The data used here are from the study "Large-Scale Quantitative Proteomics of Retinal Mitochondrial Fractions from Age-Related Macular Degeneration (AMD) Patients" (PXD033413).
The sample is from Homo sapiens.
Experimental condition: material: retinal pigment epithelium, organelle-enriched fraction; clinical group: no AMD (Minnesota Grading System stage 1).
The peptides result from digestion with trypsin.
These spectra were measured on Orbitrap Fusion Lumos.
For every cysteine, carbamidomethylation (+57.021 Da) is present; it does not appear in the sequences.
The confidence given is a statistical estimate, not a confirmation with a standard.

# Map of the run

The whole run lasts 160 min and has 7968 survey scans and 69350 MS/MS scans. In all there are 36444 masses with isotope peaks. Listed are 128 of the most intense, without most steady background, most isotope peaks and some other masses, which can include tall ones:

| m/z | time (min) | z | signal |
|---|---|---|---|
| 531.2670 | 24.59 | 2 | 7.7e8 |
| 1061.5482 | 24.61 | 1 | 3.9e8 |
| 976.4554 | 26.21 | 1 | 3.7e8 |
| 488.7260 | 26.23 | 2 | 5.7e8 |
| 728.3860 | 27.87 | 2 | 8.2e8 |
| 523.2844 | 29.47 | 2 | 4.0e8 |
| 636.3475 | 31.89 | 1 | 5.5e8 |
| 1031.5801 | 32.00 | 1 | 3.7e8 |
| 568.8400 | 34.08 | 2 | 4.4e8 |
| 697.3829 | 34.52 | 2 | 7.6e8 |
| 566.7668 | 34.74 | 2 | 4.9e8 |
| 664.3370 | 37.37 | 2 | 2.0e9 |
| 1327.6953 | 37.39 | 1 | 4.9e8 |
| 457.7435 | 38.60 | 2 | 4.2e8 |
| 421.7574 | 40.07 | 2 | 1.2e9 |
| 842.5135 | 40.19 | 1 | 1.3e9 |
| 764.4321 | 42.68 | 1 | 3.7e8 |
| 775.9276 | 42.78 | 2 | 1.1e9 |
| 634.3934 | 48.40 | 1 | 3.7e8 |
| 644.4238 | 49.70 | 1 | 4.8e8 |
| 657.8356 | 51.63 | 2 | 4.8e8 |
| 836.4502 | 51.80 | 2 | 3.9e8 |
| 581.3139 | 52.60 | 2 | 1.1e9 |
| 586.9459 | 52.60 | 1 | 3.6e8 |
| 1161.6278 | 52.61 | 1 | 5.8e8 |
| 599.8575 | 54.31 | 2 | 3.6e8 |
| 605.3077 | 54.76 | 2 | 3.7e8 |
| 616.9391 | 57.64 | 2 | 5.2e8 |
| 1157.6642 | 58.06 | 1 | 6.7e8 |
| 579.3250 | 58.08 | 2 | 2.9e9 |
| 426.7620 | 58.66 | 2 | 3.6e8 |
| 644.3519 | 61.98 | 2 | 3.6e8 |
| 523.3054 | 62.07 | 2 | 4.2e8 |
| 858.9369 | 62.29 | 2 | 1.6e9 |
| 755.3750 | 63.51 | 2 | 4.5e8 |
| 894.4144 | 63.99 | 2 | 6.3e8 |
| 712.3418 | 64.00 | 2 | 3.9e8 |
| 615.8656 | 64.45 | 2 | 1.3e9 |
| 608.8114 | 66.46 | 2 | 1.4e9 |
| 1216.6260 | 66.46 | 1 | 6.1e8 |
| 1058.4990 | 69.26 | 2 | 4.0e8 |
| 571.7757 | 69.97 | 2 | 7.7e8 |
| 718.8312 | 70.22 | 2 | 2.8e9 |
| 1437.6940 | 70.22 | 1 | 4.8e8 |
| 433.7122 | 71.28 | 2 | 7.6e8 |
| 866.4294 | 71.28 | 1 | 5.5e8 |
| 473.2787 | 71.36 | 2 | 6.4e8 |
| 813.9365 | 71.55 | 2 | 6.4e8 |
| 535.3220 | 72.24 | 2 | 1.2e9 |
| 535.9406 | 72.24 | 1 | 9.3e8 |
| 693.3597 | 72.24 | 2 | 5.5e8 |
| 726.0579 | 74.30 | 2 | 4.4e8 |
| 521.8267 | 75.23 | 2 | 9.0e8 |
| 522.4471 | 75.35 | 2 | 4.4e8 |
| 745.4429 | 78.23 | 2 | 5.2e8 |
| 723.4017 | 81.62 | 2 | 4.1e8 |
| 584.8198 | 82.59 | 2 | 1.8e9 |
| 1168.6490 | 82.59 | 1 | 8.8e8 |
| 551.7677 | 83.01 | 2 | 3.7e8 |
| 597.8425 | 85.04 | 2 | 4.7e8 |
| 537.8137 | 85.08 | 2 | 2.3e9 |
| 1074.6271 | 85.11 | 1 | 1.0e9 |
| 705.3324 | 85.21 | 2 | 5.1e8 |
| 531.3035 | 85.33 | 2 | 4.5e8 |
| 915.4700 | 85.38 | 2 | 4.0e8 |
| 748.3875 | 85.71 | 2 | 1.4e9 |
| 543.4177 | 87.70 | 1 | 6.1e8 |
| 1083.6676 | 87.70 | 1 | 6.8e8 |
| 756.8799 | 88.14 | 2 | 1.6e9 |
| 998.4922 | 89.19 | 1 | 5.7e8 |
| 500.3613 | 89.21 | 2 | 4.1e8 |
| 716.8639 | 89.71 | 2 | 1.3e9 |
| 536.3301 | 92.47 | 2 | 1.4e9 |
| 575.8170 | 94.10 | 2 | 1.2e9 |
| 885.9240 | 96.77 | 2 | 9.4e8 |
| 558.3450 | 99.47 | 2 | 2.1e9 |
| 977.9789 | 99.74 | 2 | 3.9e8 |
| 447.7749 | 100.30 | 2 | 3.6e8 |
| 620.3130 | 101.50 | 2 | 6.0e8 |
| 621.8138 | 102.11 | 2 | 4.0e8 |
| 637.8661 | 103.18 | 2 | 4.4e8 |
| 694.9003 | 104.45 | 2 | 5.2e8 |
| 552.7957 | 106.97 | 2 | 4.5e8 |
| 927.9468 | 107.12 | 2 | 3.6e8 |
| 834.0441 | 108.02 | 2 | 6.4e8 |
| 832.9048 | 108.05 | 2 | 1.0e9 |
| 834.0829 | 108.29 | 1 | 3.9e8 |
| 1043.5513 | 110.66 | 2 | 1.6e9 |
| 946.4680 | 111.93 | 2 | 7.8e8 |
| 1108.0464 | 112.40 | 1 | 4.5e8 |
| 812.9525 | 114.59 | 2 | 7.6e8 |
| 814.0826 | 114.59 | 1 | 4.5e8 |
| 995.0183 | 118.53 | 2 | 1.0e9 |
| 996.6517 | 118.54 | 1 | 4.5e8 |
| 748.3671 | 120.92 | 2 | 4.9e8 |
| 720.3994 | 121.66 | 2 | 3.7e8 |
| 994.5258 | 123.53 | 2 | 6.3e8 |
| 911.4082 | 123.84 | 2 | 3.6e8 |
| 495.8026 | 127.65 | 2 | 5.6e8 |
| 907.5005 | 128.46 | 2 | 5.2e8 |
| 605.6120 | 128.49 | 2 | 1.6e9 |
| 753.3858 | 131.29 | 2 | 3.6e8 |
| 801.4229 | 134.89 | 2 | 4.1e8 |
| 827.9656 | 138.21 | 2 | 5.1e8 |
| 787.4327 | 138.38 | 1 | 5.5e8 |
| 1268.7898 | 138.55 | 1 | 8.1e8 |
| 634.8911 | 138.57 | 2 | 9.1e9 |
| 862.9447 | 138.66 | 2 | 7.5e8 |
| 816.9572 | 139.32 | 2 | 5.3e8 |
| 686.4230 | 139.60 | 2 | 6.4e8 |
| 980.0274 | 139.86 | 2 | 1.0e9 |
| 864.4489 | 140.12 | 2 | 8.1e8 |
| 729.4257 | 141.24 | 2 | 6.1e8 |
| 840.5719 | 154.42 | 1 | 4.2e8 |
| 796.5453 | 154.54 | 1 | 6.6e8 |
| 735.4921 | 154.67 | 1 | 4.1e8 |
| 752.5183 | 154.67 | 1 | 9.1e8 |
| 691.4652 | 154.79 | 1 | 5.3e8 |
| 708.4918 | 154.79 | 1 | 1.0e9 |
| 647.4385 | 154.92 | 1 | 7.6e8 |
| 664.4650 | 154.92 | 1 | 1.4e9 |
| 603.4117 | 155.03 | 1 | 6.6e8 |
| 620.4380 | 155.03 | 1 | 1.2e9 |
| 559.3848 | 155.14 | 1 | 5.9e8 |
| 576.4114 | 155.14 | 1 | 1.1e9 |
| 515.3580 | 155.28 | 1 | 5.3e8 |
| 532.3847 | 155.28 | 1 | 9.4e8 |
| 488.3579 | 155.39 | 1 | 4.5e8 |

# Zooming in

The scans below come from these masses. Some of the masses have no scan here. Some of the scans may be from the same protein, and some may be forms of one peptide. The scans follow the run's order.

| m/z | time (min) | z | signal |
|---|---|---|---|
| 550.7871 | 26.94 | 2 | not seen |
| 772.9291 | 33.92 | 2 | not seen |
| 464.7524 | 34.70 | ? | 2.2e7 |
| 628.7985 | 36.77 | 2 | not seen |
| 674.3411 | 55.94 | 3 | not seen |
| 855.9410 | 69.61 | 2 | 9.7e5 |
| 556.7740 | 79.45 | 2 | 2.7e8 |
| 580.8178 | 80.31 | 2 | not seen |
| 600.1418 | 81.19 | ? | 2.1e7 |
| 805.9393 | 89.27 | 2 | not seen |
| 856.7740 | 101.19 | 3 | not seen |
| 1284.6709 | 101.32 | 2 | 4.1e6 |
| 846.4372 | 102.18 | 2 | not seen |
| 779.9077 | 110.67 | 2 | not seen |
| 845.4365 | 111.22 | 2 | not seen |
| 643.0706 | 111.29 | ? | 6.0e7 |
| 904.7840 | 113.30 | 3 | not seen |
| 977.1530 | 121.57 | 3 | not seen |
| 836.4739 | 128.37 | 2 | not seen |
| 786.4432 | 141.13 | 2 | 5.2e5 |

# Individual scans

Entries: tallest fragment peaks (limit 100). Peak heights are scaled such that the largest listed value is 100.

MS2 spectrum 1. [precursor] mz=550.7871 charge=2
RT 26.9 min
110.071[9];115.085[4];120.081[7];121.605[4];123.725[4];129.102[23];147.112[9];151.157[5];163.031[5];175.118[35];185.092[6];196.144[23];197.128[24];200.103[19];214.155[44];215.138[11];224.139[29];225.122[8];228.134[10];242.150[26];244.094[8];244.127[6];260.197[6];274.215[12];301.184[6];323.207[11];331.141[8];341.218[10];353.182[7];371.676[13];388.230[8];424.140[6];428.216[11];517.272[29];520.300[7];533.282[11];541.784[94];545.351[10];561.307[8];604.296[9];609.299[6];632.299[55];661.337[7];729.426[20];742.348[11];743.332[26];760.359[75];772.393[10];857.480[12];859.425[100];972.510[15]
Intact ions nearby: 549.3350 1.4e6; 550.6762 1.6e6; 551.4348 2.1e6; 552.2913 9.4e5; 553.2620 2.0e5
Assignment: QLVQDENVR
Confidence in the match: 99%
Fragment ions: {"y7": 859.425, "prec-H2O++": 541.784, "y6": 760.359, "y5": 632.299, "a2": 214.155, "y1": 175.118, "y4": 517.272, "b2-H2O": 224.139, "b2": 242.150, "y6-NH3": 743.332, "y8": 972.510, "y6-H2O++": 371.676, "b3-H2O": 323.207, "y6-H2O": 742.348, "b3": 341.218, "internal VQ": 228.134, "y3": 388.230, "internal QD": 244.094, "b2-NH3": 225.122}

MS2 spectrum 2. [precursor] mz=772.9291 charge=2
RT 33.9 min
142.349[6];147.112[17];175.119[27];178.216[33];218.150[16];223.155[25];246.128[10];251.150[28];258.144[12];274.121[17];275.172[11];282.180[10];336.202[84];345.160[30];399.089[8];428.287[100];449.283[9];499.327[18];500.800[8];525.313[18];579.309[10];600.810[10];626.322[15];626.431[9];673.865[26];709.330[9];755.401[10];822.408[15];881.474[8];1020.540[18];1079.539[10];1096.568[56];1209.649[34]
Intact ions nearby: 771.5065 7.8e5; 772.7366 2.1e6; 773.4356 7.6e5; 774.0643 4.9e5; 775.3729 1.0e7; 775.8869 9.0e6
Assignment: VVHLSQEINHLQK
Confidence in the match: 99%
Fragment ions: {"b3": 336.202, "y9": 1096.568, "y10": 1209.649, "internal HL": 251.150, "y11++": 673.865, "internal HL-CO": 223.155, "y4": 525.313, "b9": 1020.540, "y1": 147.112, "y2-NH3": 258.144, "y2": 275.172, "b10++": 579.309, "y9-NH3": 1079.539, "b4": 449.283, "y7": 881.474}

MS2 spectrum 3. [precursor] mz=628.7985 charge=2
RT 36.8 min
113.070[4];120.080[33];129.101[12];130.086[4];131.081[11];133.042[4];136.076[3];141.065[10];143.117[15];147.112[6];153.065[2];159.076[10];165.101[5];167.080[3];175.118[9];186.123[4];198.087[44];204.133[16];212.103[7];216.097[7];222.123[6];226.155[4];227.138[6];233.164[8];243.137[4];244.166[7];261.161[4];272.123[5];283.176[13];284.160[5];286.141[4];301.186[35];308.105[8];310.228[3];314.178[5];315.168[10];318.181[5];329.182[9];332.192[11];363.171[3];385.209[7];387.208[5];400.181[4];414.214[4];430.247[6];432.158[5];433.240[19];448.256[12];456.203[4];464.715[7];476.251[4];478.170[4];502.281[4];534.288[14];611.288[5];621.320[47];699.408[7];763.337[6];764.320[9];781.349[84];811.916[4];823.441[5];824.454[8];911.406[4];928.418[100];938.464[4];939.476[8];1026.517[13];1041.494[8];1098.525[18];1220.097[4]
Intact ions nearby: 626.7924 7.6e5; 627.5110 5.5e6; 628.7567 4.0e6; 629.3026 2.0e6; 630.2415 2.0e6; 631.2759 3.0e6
Assignment: GTGLFCSTTQGK
Confidence in the match: 99%
Fragment ions: {"y8": 928.418, "y7": 781.349, "y6": 621.320, "b3-H2O": 198.087, "a4": 301.186, "F immonium": 120.080, "y4": 433.240, "y10": 1098.525, "y2": 204.133, "y5": 534.288, "y1-H2O": 129.101, "a5": 448.256, "a2": 131.081, "y3": 332.192, "b2": 159.076, "b2-H2O": 141.065, "y3-NH3": 315.168, "b4": 329.182, "y7-NH3": 764.320, "y9": 1041.494, "internal FC": 308.105, "internal LF-CO": 233.164, "y8++": 464.715, "b3": 216.097, "y1": 147.112, "y7-H2O": 763.337, "internal GLF": 318.181, "b5": 476.251, "C(cam) immonium": 133.042, "y2-H2O": 186.123, "y8-NH3++": 456.203, "internal LF": 261.161, "y1-NH3": 130.086}

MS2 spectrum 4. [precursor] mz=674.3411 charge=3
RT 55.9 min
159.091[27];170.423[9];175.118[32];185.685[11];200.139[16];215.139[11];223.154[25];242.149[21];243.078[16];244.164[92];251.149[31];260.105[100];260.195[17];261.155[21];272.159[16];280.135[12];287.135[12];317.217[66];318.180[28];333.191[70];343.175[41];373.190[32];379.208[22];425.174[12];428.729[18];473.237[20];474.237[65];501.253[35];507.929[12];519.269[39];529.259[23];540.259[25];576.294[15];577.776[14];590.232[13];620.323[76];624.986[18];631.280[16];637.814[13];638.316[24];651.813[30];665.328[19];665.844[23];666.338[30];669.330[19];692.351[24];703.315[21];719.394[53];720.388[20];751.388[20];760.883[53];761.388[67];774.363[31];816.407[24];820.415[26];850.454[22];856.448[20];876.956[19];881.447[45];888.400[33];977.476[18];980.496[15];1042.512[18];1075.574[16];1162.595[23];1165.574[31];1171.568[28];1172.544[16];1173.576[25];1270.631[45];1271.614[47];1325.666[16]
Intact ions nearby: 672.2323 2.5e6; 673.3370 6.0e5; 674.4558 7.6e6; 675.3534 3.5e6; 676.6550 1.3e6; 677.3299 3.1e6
Assignment: MQLQHLVEGEHVTSDGLK
Confidence in the match: 99%
Fragment ions: {"b2": 260.105, "y6": 620.323, "y14++ 13C": 761.388, "y3": 317.217, "y14++": 760.883, "y7": 719.394, "y12": 1270.631, "y16++": 881.447, "y5": 519.269, "b4": 501.253, "b3": 373.190, "internal HL": 251.149, "b10": 1165.574, "b11++": 651.813, "y11": 1171.568, "internal HL-CO": 223.154, "y13++": 692.351, "y15-NH3++": 816.407, "b5": 638.316, "internal LQH": 379.208, "b7": 850.454, "internal QL": 242.149, "b6": 751.388, "y8": 856.448, "y10": 1042.512, "y8++": 428.729, "y2": 260.195, "b2-NH3": 243.078, "y11-NH3++": 577.776}

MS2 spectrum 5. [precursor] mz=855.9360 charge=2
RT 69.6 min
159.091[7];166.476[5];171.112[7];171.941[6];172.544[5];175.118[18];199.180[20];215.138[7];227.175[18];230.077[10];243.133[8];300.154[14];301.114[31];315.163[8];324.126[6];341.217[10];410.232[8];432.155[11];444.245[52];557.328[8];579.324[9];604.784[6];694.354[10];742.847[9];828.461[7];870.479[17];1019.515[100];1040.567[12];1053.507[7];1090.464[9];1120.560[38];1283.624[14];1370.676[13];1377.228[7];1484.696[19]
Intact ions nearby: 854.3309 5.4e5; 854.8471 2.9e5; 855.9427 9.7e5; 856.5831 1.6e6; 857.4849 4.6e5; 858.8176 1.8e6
Assignment: ILNSYTPIDDFEKR
Confidence in the match: 99%
Fragment ions: {"y8": 1019.515, "y9": 1120.560, "a2": 199.180, "y12": 1484.696, "y1": 175.118, "b2": 227.175, "y10": 1283.624, "b3": 341.217, "y5": 694.354, "y12++": 742.847, "y4": 579.324, "internal LNS": 315.163}

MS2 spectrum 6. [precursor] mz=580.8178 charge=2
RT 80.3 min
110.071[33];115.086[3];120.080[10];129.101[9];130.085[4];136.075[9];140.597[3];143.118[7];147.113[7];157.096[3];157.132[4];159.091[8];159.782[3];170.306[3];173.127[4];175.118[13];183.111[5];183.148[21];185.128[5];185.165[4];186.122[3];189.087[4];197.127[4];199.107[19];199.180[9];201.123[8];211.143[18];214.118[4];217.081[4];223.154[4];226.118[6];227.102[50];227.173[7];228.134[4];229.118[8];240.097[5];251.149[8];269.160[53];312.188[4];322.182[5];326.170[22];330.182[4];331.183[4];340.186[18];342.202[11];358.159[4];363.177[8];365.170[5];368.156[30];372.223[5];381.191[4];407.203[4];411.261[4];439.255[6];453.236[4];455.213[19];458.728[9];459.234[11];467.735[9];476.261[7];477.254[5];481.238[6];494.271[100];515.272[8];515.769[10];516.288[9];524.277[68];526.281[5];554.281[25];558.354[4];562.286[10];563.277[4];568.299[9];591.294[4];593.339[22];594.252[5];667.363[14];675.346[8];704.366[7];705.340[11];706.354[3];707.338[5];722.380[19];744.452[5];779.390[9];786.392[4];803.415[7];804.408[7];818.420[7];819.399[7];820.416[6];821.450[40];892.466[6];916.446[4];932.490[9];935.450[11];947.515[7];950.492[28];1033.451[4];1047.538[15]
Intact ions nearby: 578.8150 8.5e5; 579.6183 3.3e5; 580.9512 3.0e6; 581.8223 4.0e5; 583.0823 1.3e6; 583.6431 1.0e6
Assignment: LPEVEVPQHL
Confidence in the match: 99%
Fragment ions: {"y4": 494.271, "y9++": 524.277, "y2": 269.160, "internal PE": 227.102, "y7": 821.450, "H immonium": 110.071, "y8": 950.492, "internal PEVEV": 554.281, "internal PEV": 326.170, "y5": 593.339, "a2": 183.148, "y6": 722.380, "internal PE-CO": 199.107, "internal PEVE": 455.213, "b3": 340.186, "b2": 211.143, "y9": 1047.538, "b6": 667.363, "y9-NH3++": 515.769, "b5": 568.299, "y8-H2O": 932.490, "internal PQH": 363.177, "y2-H2O": 251.149, "internal EV-CO": 201.123, "internal EV": 229.118, "b9++": 515.272, "y4-H2O": 476.261, "y6-H2O": 704.366, "internal PQ": 226.118, "b4": 439.255, "b8": 892.466, "a4": 411.261, "internal VP": 197.127, "a3": 312.188, "internal EVE": 358.159}

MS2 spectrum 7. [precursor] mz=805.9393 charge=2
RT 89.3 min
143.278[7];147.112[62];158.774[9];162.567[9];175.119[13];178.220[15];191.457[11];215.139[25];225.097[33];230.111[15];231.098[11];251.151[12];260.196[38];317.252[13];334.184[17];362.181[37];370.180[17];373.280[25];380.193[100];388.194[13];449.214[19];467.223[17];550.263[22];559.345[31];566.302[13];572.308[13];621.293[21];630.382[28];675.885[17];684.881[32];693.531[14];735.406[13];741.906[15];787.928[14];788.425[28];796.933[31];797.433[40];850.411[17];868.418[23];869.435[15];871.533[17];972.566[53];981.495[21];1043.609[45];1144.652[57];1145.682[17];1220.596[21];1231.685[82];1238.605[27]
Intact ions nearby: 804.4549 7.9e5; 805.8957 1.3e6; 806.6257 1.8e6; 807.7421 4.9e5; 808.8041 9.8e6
Assignment: ELHSTATQLAADLLK
Confidence in the match: 99%
Fragment ions: {"b3": 380.193, "y12": 1231.685, "y1": 147.112, "y11": 1144.652, "y9": 972.566, "y10": 1043.609, "prec-NH3++": 797.433, "y2": 260.196, "b3-H2O": 362.181, "internal HS": 225.097, "y13++": 684.881, "y5": 559.345, "prec-H2O++": 796.933, "y6": 630.382, "b12": 1238.605, "a2": 215.139, "y3": 373.280, "b8": 868.418, "b5-H2O": 550.263, "b12-H2O": 1220.596, "b9": 981.495, "b6-H2O": 621.293, "b4-H2O": 449.214, "y8": 871.533, "y13-H2O++": 675.885, "b4": 467.223, "b8-H2O": 850.411, "internal TQ": 230.111, "internal LH": 251.151}

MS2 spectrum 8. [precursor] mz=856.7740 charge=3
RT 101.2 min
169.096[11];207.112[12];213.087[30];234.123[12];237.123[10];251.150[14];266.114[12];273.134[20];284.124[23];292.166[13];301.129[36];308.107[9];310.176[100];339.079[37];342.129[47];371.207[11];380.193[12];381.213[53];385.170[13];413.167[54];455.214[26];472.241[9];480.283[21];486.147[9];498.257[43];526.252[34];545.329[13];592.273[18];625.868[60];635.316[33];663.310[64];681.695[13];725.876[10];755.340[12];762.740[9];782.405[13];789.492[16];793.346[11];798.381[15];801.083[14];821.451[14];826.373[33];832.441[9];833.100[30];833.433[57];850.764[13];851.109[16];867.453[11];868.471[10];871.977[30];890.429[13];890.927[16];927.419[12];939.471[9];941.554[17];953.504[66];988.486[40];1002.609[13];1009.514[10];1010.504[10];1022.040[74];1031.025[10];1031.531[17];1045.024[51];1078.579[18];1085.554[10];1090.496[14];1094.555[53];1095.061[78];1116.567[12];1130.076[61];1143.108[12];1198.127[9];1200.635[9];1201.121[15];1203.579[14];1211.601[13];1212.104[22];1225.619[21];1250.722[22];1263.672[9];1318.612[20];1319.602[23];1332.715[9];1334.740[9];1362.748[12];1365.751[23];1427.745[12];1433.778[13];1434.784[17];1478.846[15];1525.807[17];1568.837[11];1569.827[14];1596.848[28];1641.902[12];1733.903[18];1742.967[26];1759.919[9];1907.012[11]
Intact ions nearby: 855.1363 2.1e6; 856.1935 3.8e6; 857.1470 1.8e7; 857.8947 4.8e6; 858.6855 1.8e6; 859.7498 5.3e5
Assignment: APDELHYTYLDTFGRPVIVAYK
Confidence in the match: 99%
Fragment ions: {"y2": 310.176, "b19++ 13C": 1095.061, "y17++": 1022.040, "y16++": 953.504, "b6": 663.310, "b20++": 1130.076, "y11++": 625.868, "y21+++ 13C": 833.433, "b4": 413.167, "b19++": 1094.555, "y3": 381.213, "b18++": 1045.024, "internal PDE": 342.129, "a5": 498.257, "b17++": 988.486, "internal HY": 301.129, "b5": 526.252, "b7": 826.373, "a6": 635.316, "internal PD": 213.087, "y15++": 871.977, "y21+++": 833.100, "y15": 1742.967, "b8-H2O++": 455.214, "b3": 284.124, "y12": 1365.751, "y11": 1250.722, "b21++ 13C": 1212.104, "y4": 480.283, "b11": 1318.612, "internal HY-CO": 273.134, "internal PDELH": 592.273, "y18++": 1078.579, "prec-NH3+++": 851.109, "b15++ 13C": 890.927, "y7": 789.492, "y13": 1478.846, "a7": 798.381, "b9": 1090.496, "b10": 1203.579, "internal LH": 251.150, "y14++": 821.451, "a4": 385.170, "b15++": 890.429, "y9": 1002.609, "y2-H2O": 292.166, "b21++": 1211.601, "prec-H2O+++": 850.764, "b3-H2O": 266.114, "internal PDELHY": 755.340, "y19++": 1143.108, "internal ELH": 380.193, "b8": 927.419, "y14": 1641.902, "b2": 169.096, "b19-H2O++": 1085.554, "y20++": 1200.635}

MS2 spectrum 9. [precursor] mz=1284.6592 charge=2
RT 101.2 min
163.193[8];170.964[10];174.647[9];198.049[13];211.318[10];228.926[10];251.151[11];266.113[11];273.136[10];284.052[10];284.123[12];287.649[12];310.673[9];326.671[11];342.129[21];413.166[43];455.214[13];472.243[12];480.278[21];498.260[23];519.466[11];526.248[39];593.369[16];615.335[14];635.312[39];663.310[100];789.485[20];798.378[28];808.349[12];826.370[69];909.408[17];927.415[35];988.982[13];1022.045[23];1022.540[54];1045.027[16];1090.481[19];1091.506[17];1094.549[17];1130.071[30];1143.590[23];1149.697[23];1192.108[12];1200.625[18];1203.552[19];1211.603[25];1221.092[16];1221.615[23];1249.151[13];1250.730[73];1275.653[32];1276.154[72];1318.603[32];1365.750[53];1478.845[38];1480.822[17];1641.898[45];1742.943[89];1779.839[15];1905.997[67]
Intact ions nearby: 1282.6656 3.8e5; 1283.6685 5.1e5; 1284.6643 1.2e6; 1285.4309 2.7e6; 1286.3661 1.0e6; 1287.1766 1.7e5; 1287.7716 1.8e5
Same neutral mass as scan 8, in a different charge state and at about the same time. The peaks in common include that scan's y7, y11, y12, y13, y14, y15, y17++ and y20++.
Assignment: APDELHYTYLDTFGRPVIVAYK
Confidence in the match: 99%
Fragment ions: {"b6": 663.310, "y15": 1742.943, "y11": 1250.730, "prec-NH3++": 1276.154, "b7": 826.370, "y16": 1905.997, "y17++ 13C": 1022.540, "y12": 1365.750, "y14": 1641.898, "b4": 413.166, "b5": 526.248, "a6": 635.312, "y13": 1478.845, "b8": 927.415, "b11": 1318.603, "prec-H2O++": 1275.653, "b20++": 1130.071, "a7": 798.378, "b21++": 1211.603, "y17++": 1022.045, "y10": 1149.697, "internal PDE": 342.129, "y4": 480.278, "y7": 789.485, "b10": 1203.552, "b9": 1090.481, "y20++": 1200.625, "b8-H2O": 909.408, "b19++": 1094.549, "y5": 593.369, "b18++": 1045.027, "b15": 1779.839, "internal PDEL": 455.214, "y21++": 1249.151, "y20-NH3++": 1192.108, "b3": 284.123, "b7-H2O": 808.349, "internal LH": 251.151, "b3-H2O": 266.113}

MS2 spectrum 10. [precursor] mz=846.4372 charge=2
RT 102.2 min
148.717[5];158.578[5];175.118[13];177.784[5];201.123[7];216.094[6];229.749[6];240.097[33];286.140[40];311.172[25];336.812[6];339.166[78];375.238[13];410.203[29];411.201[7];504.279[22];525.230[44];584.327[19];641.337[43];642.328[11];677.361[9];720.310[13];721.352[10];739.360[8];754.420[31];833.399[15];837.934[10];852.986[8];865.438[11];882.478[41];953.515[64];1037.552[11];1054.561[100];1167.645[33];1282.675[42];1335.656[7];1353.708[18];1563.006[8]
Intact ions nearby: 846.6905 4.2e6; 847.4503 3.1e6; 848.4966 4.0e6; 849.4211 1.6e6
Assignment: [-17.0265]-QQVADLTAQLHELSR
Confidence in the match: 99%
Fragment ions: {"y9": 1054.561, "b3": 339.166, "y8": 953.515, "b5": 525.230, "y5": 641.337, "y11": 1282.675, "y7": 882.478, "internal VAD": 286.140, "b2": 240.097, "y10": 1167.645, "y6": 754.420, "b4": 410.203, "a3": 311.172, "y4": 504.279, "y10++": 584.327, "y12": 1353.708, "y1": 175.118, "y3": 375.238, "b7-H2O": 721.352, "y12++": 677.361, "b7": 739.360, "internal LS": 201.123}

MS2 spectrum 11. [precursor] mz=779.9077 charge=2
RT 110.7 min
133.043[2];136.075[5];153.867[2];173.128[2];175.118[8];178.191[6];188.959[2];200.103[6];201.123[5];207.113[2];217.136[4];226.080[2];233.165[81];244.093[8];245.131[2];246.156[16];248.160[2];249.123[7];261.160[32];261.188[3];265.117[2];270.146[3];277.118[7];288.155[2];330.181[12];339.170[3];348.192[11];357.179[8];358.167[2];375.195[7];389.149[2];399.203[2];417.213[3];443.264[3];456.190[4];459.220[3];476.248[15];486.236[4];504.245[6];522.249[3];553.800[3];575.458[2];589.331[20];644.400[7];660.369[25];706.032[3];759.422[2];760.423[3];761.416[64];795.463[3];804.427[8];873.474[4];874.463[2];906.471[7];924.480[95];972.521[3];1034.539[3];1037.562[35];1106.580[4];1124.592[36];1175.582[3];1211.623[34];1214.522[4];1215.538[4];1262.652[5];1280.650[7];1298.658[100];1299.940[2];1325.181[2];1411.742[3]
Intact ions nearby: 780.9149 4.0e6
Assignment: FLSSSLYTALTEAR
Confidence in the match: 99%
Fragment ions: {"y12": 1298.658, "y8": 924.480, "a2": 233.165, "y7": 761.416, "y10": 1124.592, "y9": 1037.562, "y11": 1211.623, "b2": 261.160, "y6": 660.369, "y5": 589.331, "y2": 246.156, "y4": 476.248, "b3-H2O": 330.181, "b3": 348.192, "y1": 175.118, "y12-H2O": 1280.650, "y3": 375.195, "y8-H2O": 906.471, "b5-H2O": 504.245, "internal LS": 201.123, "Y immonium": 136.075, "y10-H2O": 1106.580, "b4-H2O": 417.213, "y4-NH3": 459.220, "y10-H2O++": 553.800, "internal LSS-H2O": 270.146, "y13": 1411.742, "internal LS-CO": 173.128, "internal YT": 265.117, "internal LSS": 288.155}

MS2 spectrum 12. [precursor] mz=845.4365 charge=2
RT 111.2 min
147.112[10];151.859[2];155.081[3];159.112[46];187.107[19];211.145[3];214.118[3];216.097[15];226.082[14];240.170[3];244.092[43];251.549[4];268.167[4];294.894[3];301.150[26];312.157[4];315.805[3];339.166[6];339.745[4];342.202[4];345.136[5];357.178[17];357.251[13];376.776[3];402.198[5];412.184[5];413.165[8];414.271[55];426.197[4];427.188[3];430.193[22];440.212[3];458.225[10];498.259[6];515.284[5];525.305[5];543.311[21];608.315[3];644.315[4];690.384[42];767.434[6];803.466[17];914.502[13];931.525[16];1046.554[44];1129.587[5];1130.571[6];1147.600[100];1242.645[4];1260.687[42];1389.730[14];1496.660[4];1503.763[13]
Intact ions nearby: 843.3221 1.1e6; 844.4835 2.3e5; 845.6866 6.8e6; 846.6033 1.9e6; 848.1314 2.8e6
Assignment: SVNELTDQIFEGPLK
Confidence in the match: 99%
Fragment ions: {"y10": 1147.600, "y4": 414.271, "a2": 159.112, "y9": 1046.554, "internal NE": 244.092, "y11": 1260.687, "y6": 690.384, "b3": 301.150, "b4": 430.193, "y5": 543.311, "b2": 187.107, "internal NEL": 357.178, "y7": 803.466, "y8": 931.525, "internal NE-CO": 216.097, "internal NE-H2O": 226.082, "y12": 1389.730, "y8-NH3": 914.502, "y13": 1503.763, "y3": 357.251, "internal NELT": 458.225, "y1": 147.112, "b4-NH3": 413.165, "internal NEL-H2O": 339.166, "y10-NH3": 1130.571, "a4": 402.198, "b4-H2O": 412.184, "y5-H2O": 525.305, "y10-H2O": 1129.587, "internal GPL": 268.167, "internal VN": 214.118, "internal PL": 211.145, "internal GP": 155.081}

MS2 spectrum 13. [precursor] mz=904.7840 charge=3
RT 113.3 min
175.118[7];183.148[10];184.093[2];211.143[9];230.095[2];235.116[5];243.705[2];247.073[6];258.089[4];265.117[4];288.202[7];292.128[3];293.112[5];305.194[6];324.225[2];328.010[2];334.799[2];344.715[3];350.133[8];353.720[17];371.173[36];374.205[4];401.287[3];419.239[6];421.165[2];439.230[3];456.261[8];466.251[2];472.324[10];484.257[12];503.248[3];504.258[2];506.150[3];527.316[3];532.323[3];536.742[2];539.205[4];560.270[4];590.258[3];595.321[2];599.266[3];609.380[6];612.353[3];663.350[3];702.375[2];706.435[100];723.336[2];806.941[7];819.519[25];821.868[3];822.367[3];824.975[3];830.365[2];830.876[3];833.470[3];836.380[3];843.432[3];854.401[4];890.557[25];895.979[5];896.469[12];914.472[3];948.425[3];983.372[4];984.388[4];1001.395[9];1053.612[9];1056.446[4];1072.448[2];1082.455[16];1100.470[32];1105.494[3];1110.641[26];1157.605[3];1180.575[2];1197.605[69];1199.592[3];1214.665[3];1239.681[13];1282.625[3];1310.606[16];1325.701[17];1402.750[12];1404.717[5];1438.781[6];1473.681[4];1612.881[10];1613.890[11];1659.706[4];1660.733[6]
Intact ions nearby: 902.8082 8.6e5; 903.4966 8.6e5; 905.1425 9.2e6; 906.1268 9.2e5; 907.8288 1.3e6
Assignment: MDSGDGVTHTVPIYEGYALPHAILR
Confidence in the match: 99%
Fragment ions: {"y6": 706.435, "b11": 1100.470, "y10": 1110.641, "y8": 890.557, "y7": 819.519, "y6++": 353.720, "b13": 1310.606, "b11-H2O": 1082.455, "y11": 1239.681, "y12": 1402.750, "y14 13C": 1613.890, "y4": 472.324, "internal PI-CO": 183.148, "y14": 1612.881, "internal PI": 211.143, "b10": 1001.395, "y9": 1053.612, "internal YEG": 350.133, "y1": 175.118, "y2": 288.202, "y14++": 806.941, "internal ALPH": 419.239, "y5++": 305.194, "b2": 247.073, "y5": 609.380, "internal YE": 293.112, "b14": 1473.681, "b16": 1659.706, "internal PIYEG": 560.270, "b10-H2O": 983.372, "internal PIY": 374.205, "internal YE-CO": 265.117, "internal GYA": 292.128, "internal PIYE": 503.248, "y24-NH3++": 1282.625, "b5": 506.150, "internal VTHT": 439.230, "b12-H2O++": 590.258, "y9++": 527.316, "y3": 401.287, "b12++": 599.266, "internal PHAIL": 532.323, "internal PIYEGY": 723.336, "b16++": 830.365}

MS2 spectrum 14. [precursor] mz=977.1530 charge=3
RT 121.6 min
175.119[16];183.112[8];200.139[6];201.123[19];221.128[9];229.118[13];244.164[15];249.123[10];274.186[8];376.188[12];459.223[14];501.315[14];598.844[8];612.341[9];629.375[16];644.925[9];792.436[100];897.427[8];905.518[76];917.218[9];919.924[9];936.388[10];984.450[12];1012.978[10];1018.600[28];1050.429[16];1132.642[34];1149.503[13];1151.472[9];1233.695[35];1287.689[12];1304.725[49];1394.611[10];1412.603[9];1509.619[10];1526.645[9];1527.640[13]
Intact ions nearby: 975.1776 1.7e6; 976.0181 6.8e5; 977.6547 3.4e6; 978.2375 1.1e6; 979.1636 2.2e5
Assignment: EVFTPWHSPSEDNVATNLIYQQVVR
Confidence in the match: 99%
Fragment ions: {"y6": 792.436, "y7": 905.518, "y11": 1304.725, "y10": 1233.695, "y9": 1132.642, "y8": 1018.600, "a2": 201.123, "y5": 629.375, "y1": 175.119, "b4-H2O": 459.223, "y4": 501.315, "b2": 229.118, "b13 13C": 1527.640, "b8": 984.450, "y11-NH3": 1287.689, "b3": 376.188, "b13-NH3": 1509.619, "b18++": 1012.978, "b12-H2O": 1394.611, "internal FT": 249.123, "b12": 1412.603, "b13": 1526.645, "y5-NH3": 612.341, "internal FT-CO": 221.128, "b7": 897.427, "y2": 274.186}

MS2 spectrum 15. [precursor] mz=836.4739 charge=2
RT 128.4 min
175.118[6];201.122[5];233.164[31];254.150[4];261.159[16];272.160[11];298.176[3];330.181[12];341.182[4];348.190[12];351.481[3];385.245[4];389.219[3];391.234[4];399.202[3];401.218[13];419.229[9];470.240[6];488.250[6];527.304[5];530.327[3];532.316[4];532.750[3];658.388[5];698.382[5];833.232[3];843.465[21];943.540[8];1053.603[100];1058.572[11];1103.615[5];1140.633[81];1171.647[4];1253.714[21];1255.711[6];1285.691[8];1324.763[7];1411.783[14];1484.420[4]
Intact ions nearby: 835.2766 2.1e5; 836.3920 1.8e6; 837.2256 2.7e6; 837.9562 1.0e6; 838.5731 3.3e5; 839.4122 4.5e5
Assignment: FLSALSPLGQQLLER
Confidence in the match: 99%
Fragment ions: {"y9": 1053.603, "y10": 1140.633, "a2": 233.164, "y11": 1253.714, "y7": 843.465, "b2": 261.159, "y13": 1411.783, "b4-H2O": 401.218, "b3-H2O": 330.181, "b3": 348.190, "internal LSA": 272.160, "b4": 419.229, "y12": 1324.763, "y1": 175.118, "b12": 1255.711, "b7-H2O": 698.382, "y9++": 527.304, "internal LS": 201.122, "y5": 658.388, "internal LSA-H2O": 254.150, "a4": 391.234, "b5": 532.316, "internal LSAL": 385.245, "y4": 530.327, "internal LSP": 298.176}

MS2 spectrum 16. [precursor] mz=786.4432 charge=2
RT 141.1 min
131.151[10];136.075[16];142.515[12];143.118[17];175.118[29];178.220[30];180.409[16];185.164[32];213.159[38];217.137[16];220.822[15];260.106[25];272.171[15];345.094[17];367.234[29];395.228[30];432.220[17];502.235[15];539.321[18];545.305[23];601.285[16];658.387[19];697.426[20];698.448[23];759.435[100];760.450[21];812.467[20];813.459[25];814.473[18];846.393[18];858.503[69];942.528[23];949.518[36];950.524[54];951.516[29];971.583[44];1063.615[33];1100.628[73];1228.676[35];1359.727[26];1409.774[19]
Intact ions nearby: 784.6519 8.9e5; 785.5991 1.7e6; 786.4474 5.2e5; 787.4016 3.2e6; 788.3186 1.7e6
Assignment: VLMQELVTLIEQR
Confidence in the match: 99%
Fragment ions: {"y6": 759.435, "y9": 1100.628, "y7": 858.503, "y8": 971.583, "b2": 213.159, "y10": 1228.676, "a2": 185.164, "y1": 175.118, "y11": 1359.727, "b7": 813.459, "internal MQ": 260.106, "y4": 545.305, "y5": 658.387, "y3": 432.220, "internal LMQE": 502.235}

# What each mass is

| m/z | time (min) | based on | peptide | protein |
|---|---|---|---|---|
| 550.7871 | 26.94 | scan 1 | QLVQDENVR | PTPMT1 |
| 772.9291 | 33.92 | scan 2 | VVHLSQEINHLQK | MYO5C |
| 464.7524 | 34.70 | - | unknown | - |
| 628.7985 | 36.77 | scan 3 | GTGLFCSTTQGK | MAN2A1 |
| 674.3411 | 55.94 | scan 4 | MQLQHLVEGEHVTSDGLK | MYO5C |
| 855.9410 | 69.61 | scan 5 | ILNSYTPIDDFEKR | MYO5C |
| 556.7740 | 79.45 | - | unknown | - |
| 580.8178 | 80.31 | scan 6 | LPEVEVPQHL | NUCB1 |
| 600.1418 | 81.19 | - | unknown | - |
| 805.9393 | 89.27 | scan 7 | ELHSTATQLAADLLK | CTNNAL1 |
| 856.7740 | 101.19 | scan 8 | APDELHYTYLDTFGRPVIVAYK | RPN1 |
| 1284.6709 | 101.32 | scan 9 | APDELHYTYLDTFGRPVIVAYK | RPN1 |
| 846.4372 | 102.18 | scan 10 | [-17.0265]-QQVADLTAQLHELSR | DAAM1 |
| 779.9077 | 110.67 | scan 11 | FLSSSLYTALTEAR | MAN2A1 |
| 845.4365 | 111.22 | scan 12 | SVNELTDQIFEGPLK | MYO7A |
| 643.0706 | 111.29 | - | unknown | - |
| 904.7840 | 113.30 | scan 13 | MDSGDGVTHTVPIYEGYALPHAILR | ACTG1 (or a close relative) |
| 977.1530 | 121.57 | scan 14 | EVFTPWHSPSEDNVATNLIYQQVVR | MYO7A |
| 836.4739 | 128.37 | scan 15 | FLSALSPLGQQLLER | SLC16A8 |
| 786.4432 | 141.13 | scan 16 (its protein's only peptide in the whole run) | VLMQELVTLIEQR | MICALL1 (rests on one peptide) |

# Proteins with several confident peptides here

- Scans 2, 4 and 5: 3 peptides of Unconventional myosin-Vc (MYO5C, Q9NQX4). These scans cover residues 1041-1058, 1173-1185 and 1669-1682 of its 1742 residues.
- Scans 3 and 11: 2 peptides of Alpha-mannosidase 2 (MAN2A1, Q16706). These scans cover residues 547-560 and 1083-1094 of its 1144 residues.
- Scans 12 and 14: 2 peptides of Unconventional myosin-VIIa (MYO7A, Q13402). These scans cover residues 1349-1373 and 1791-1805 of its 2215 residues.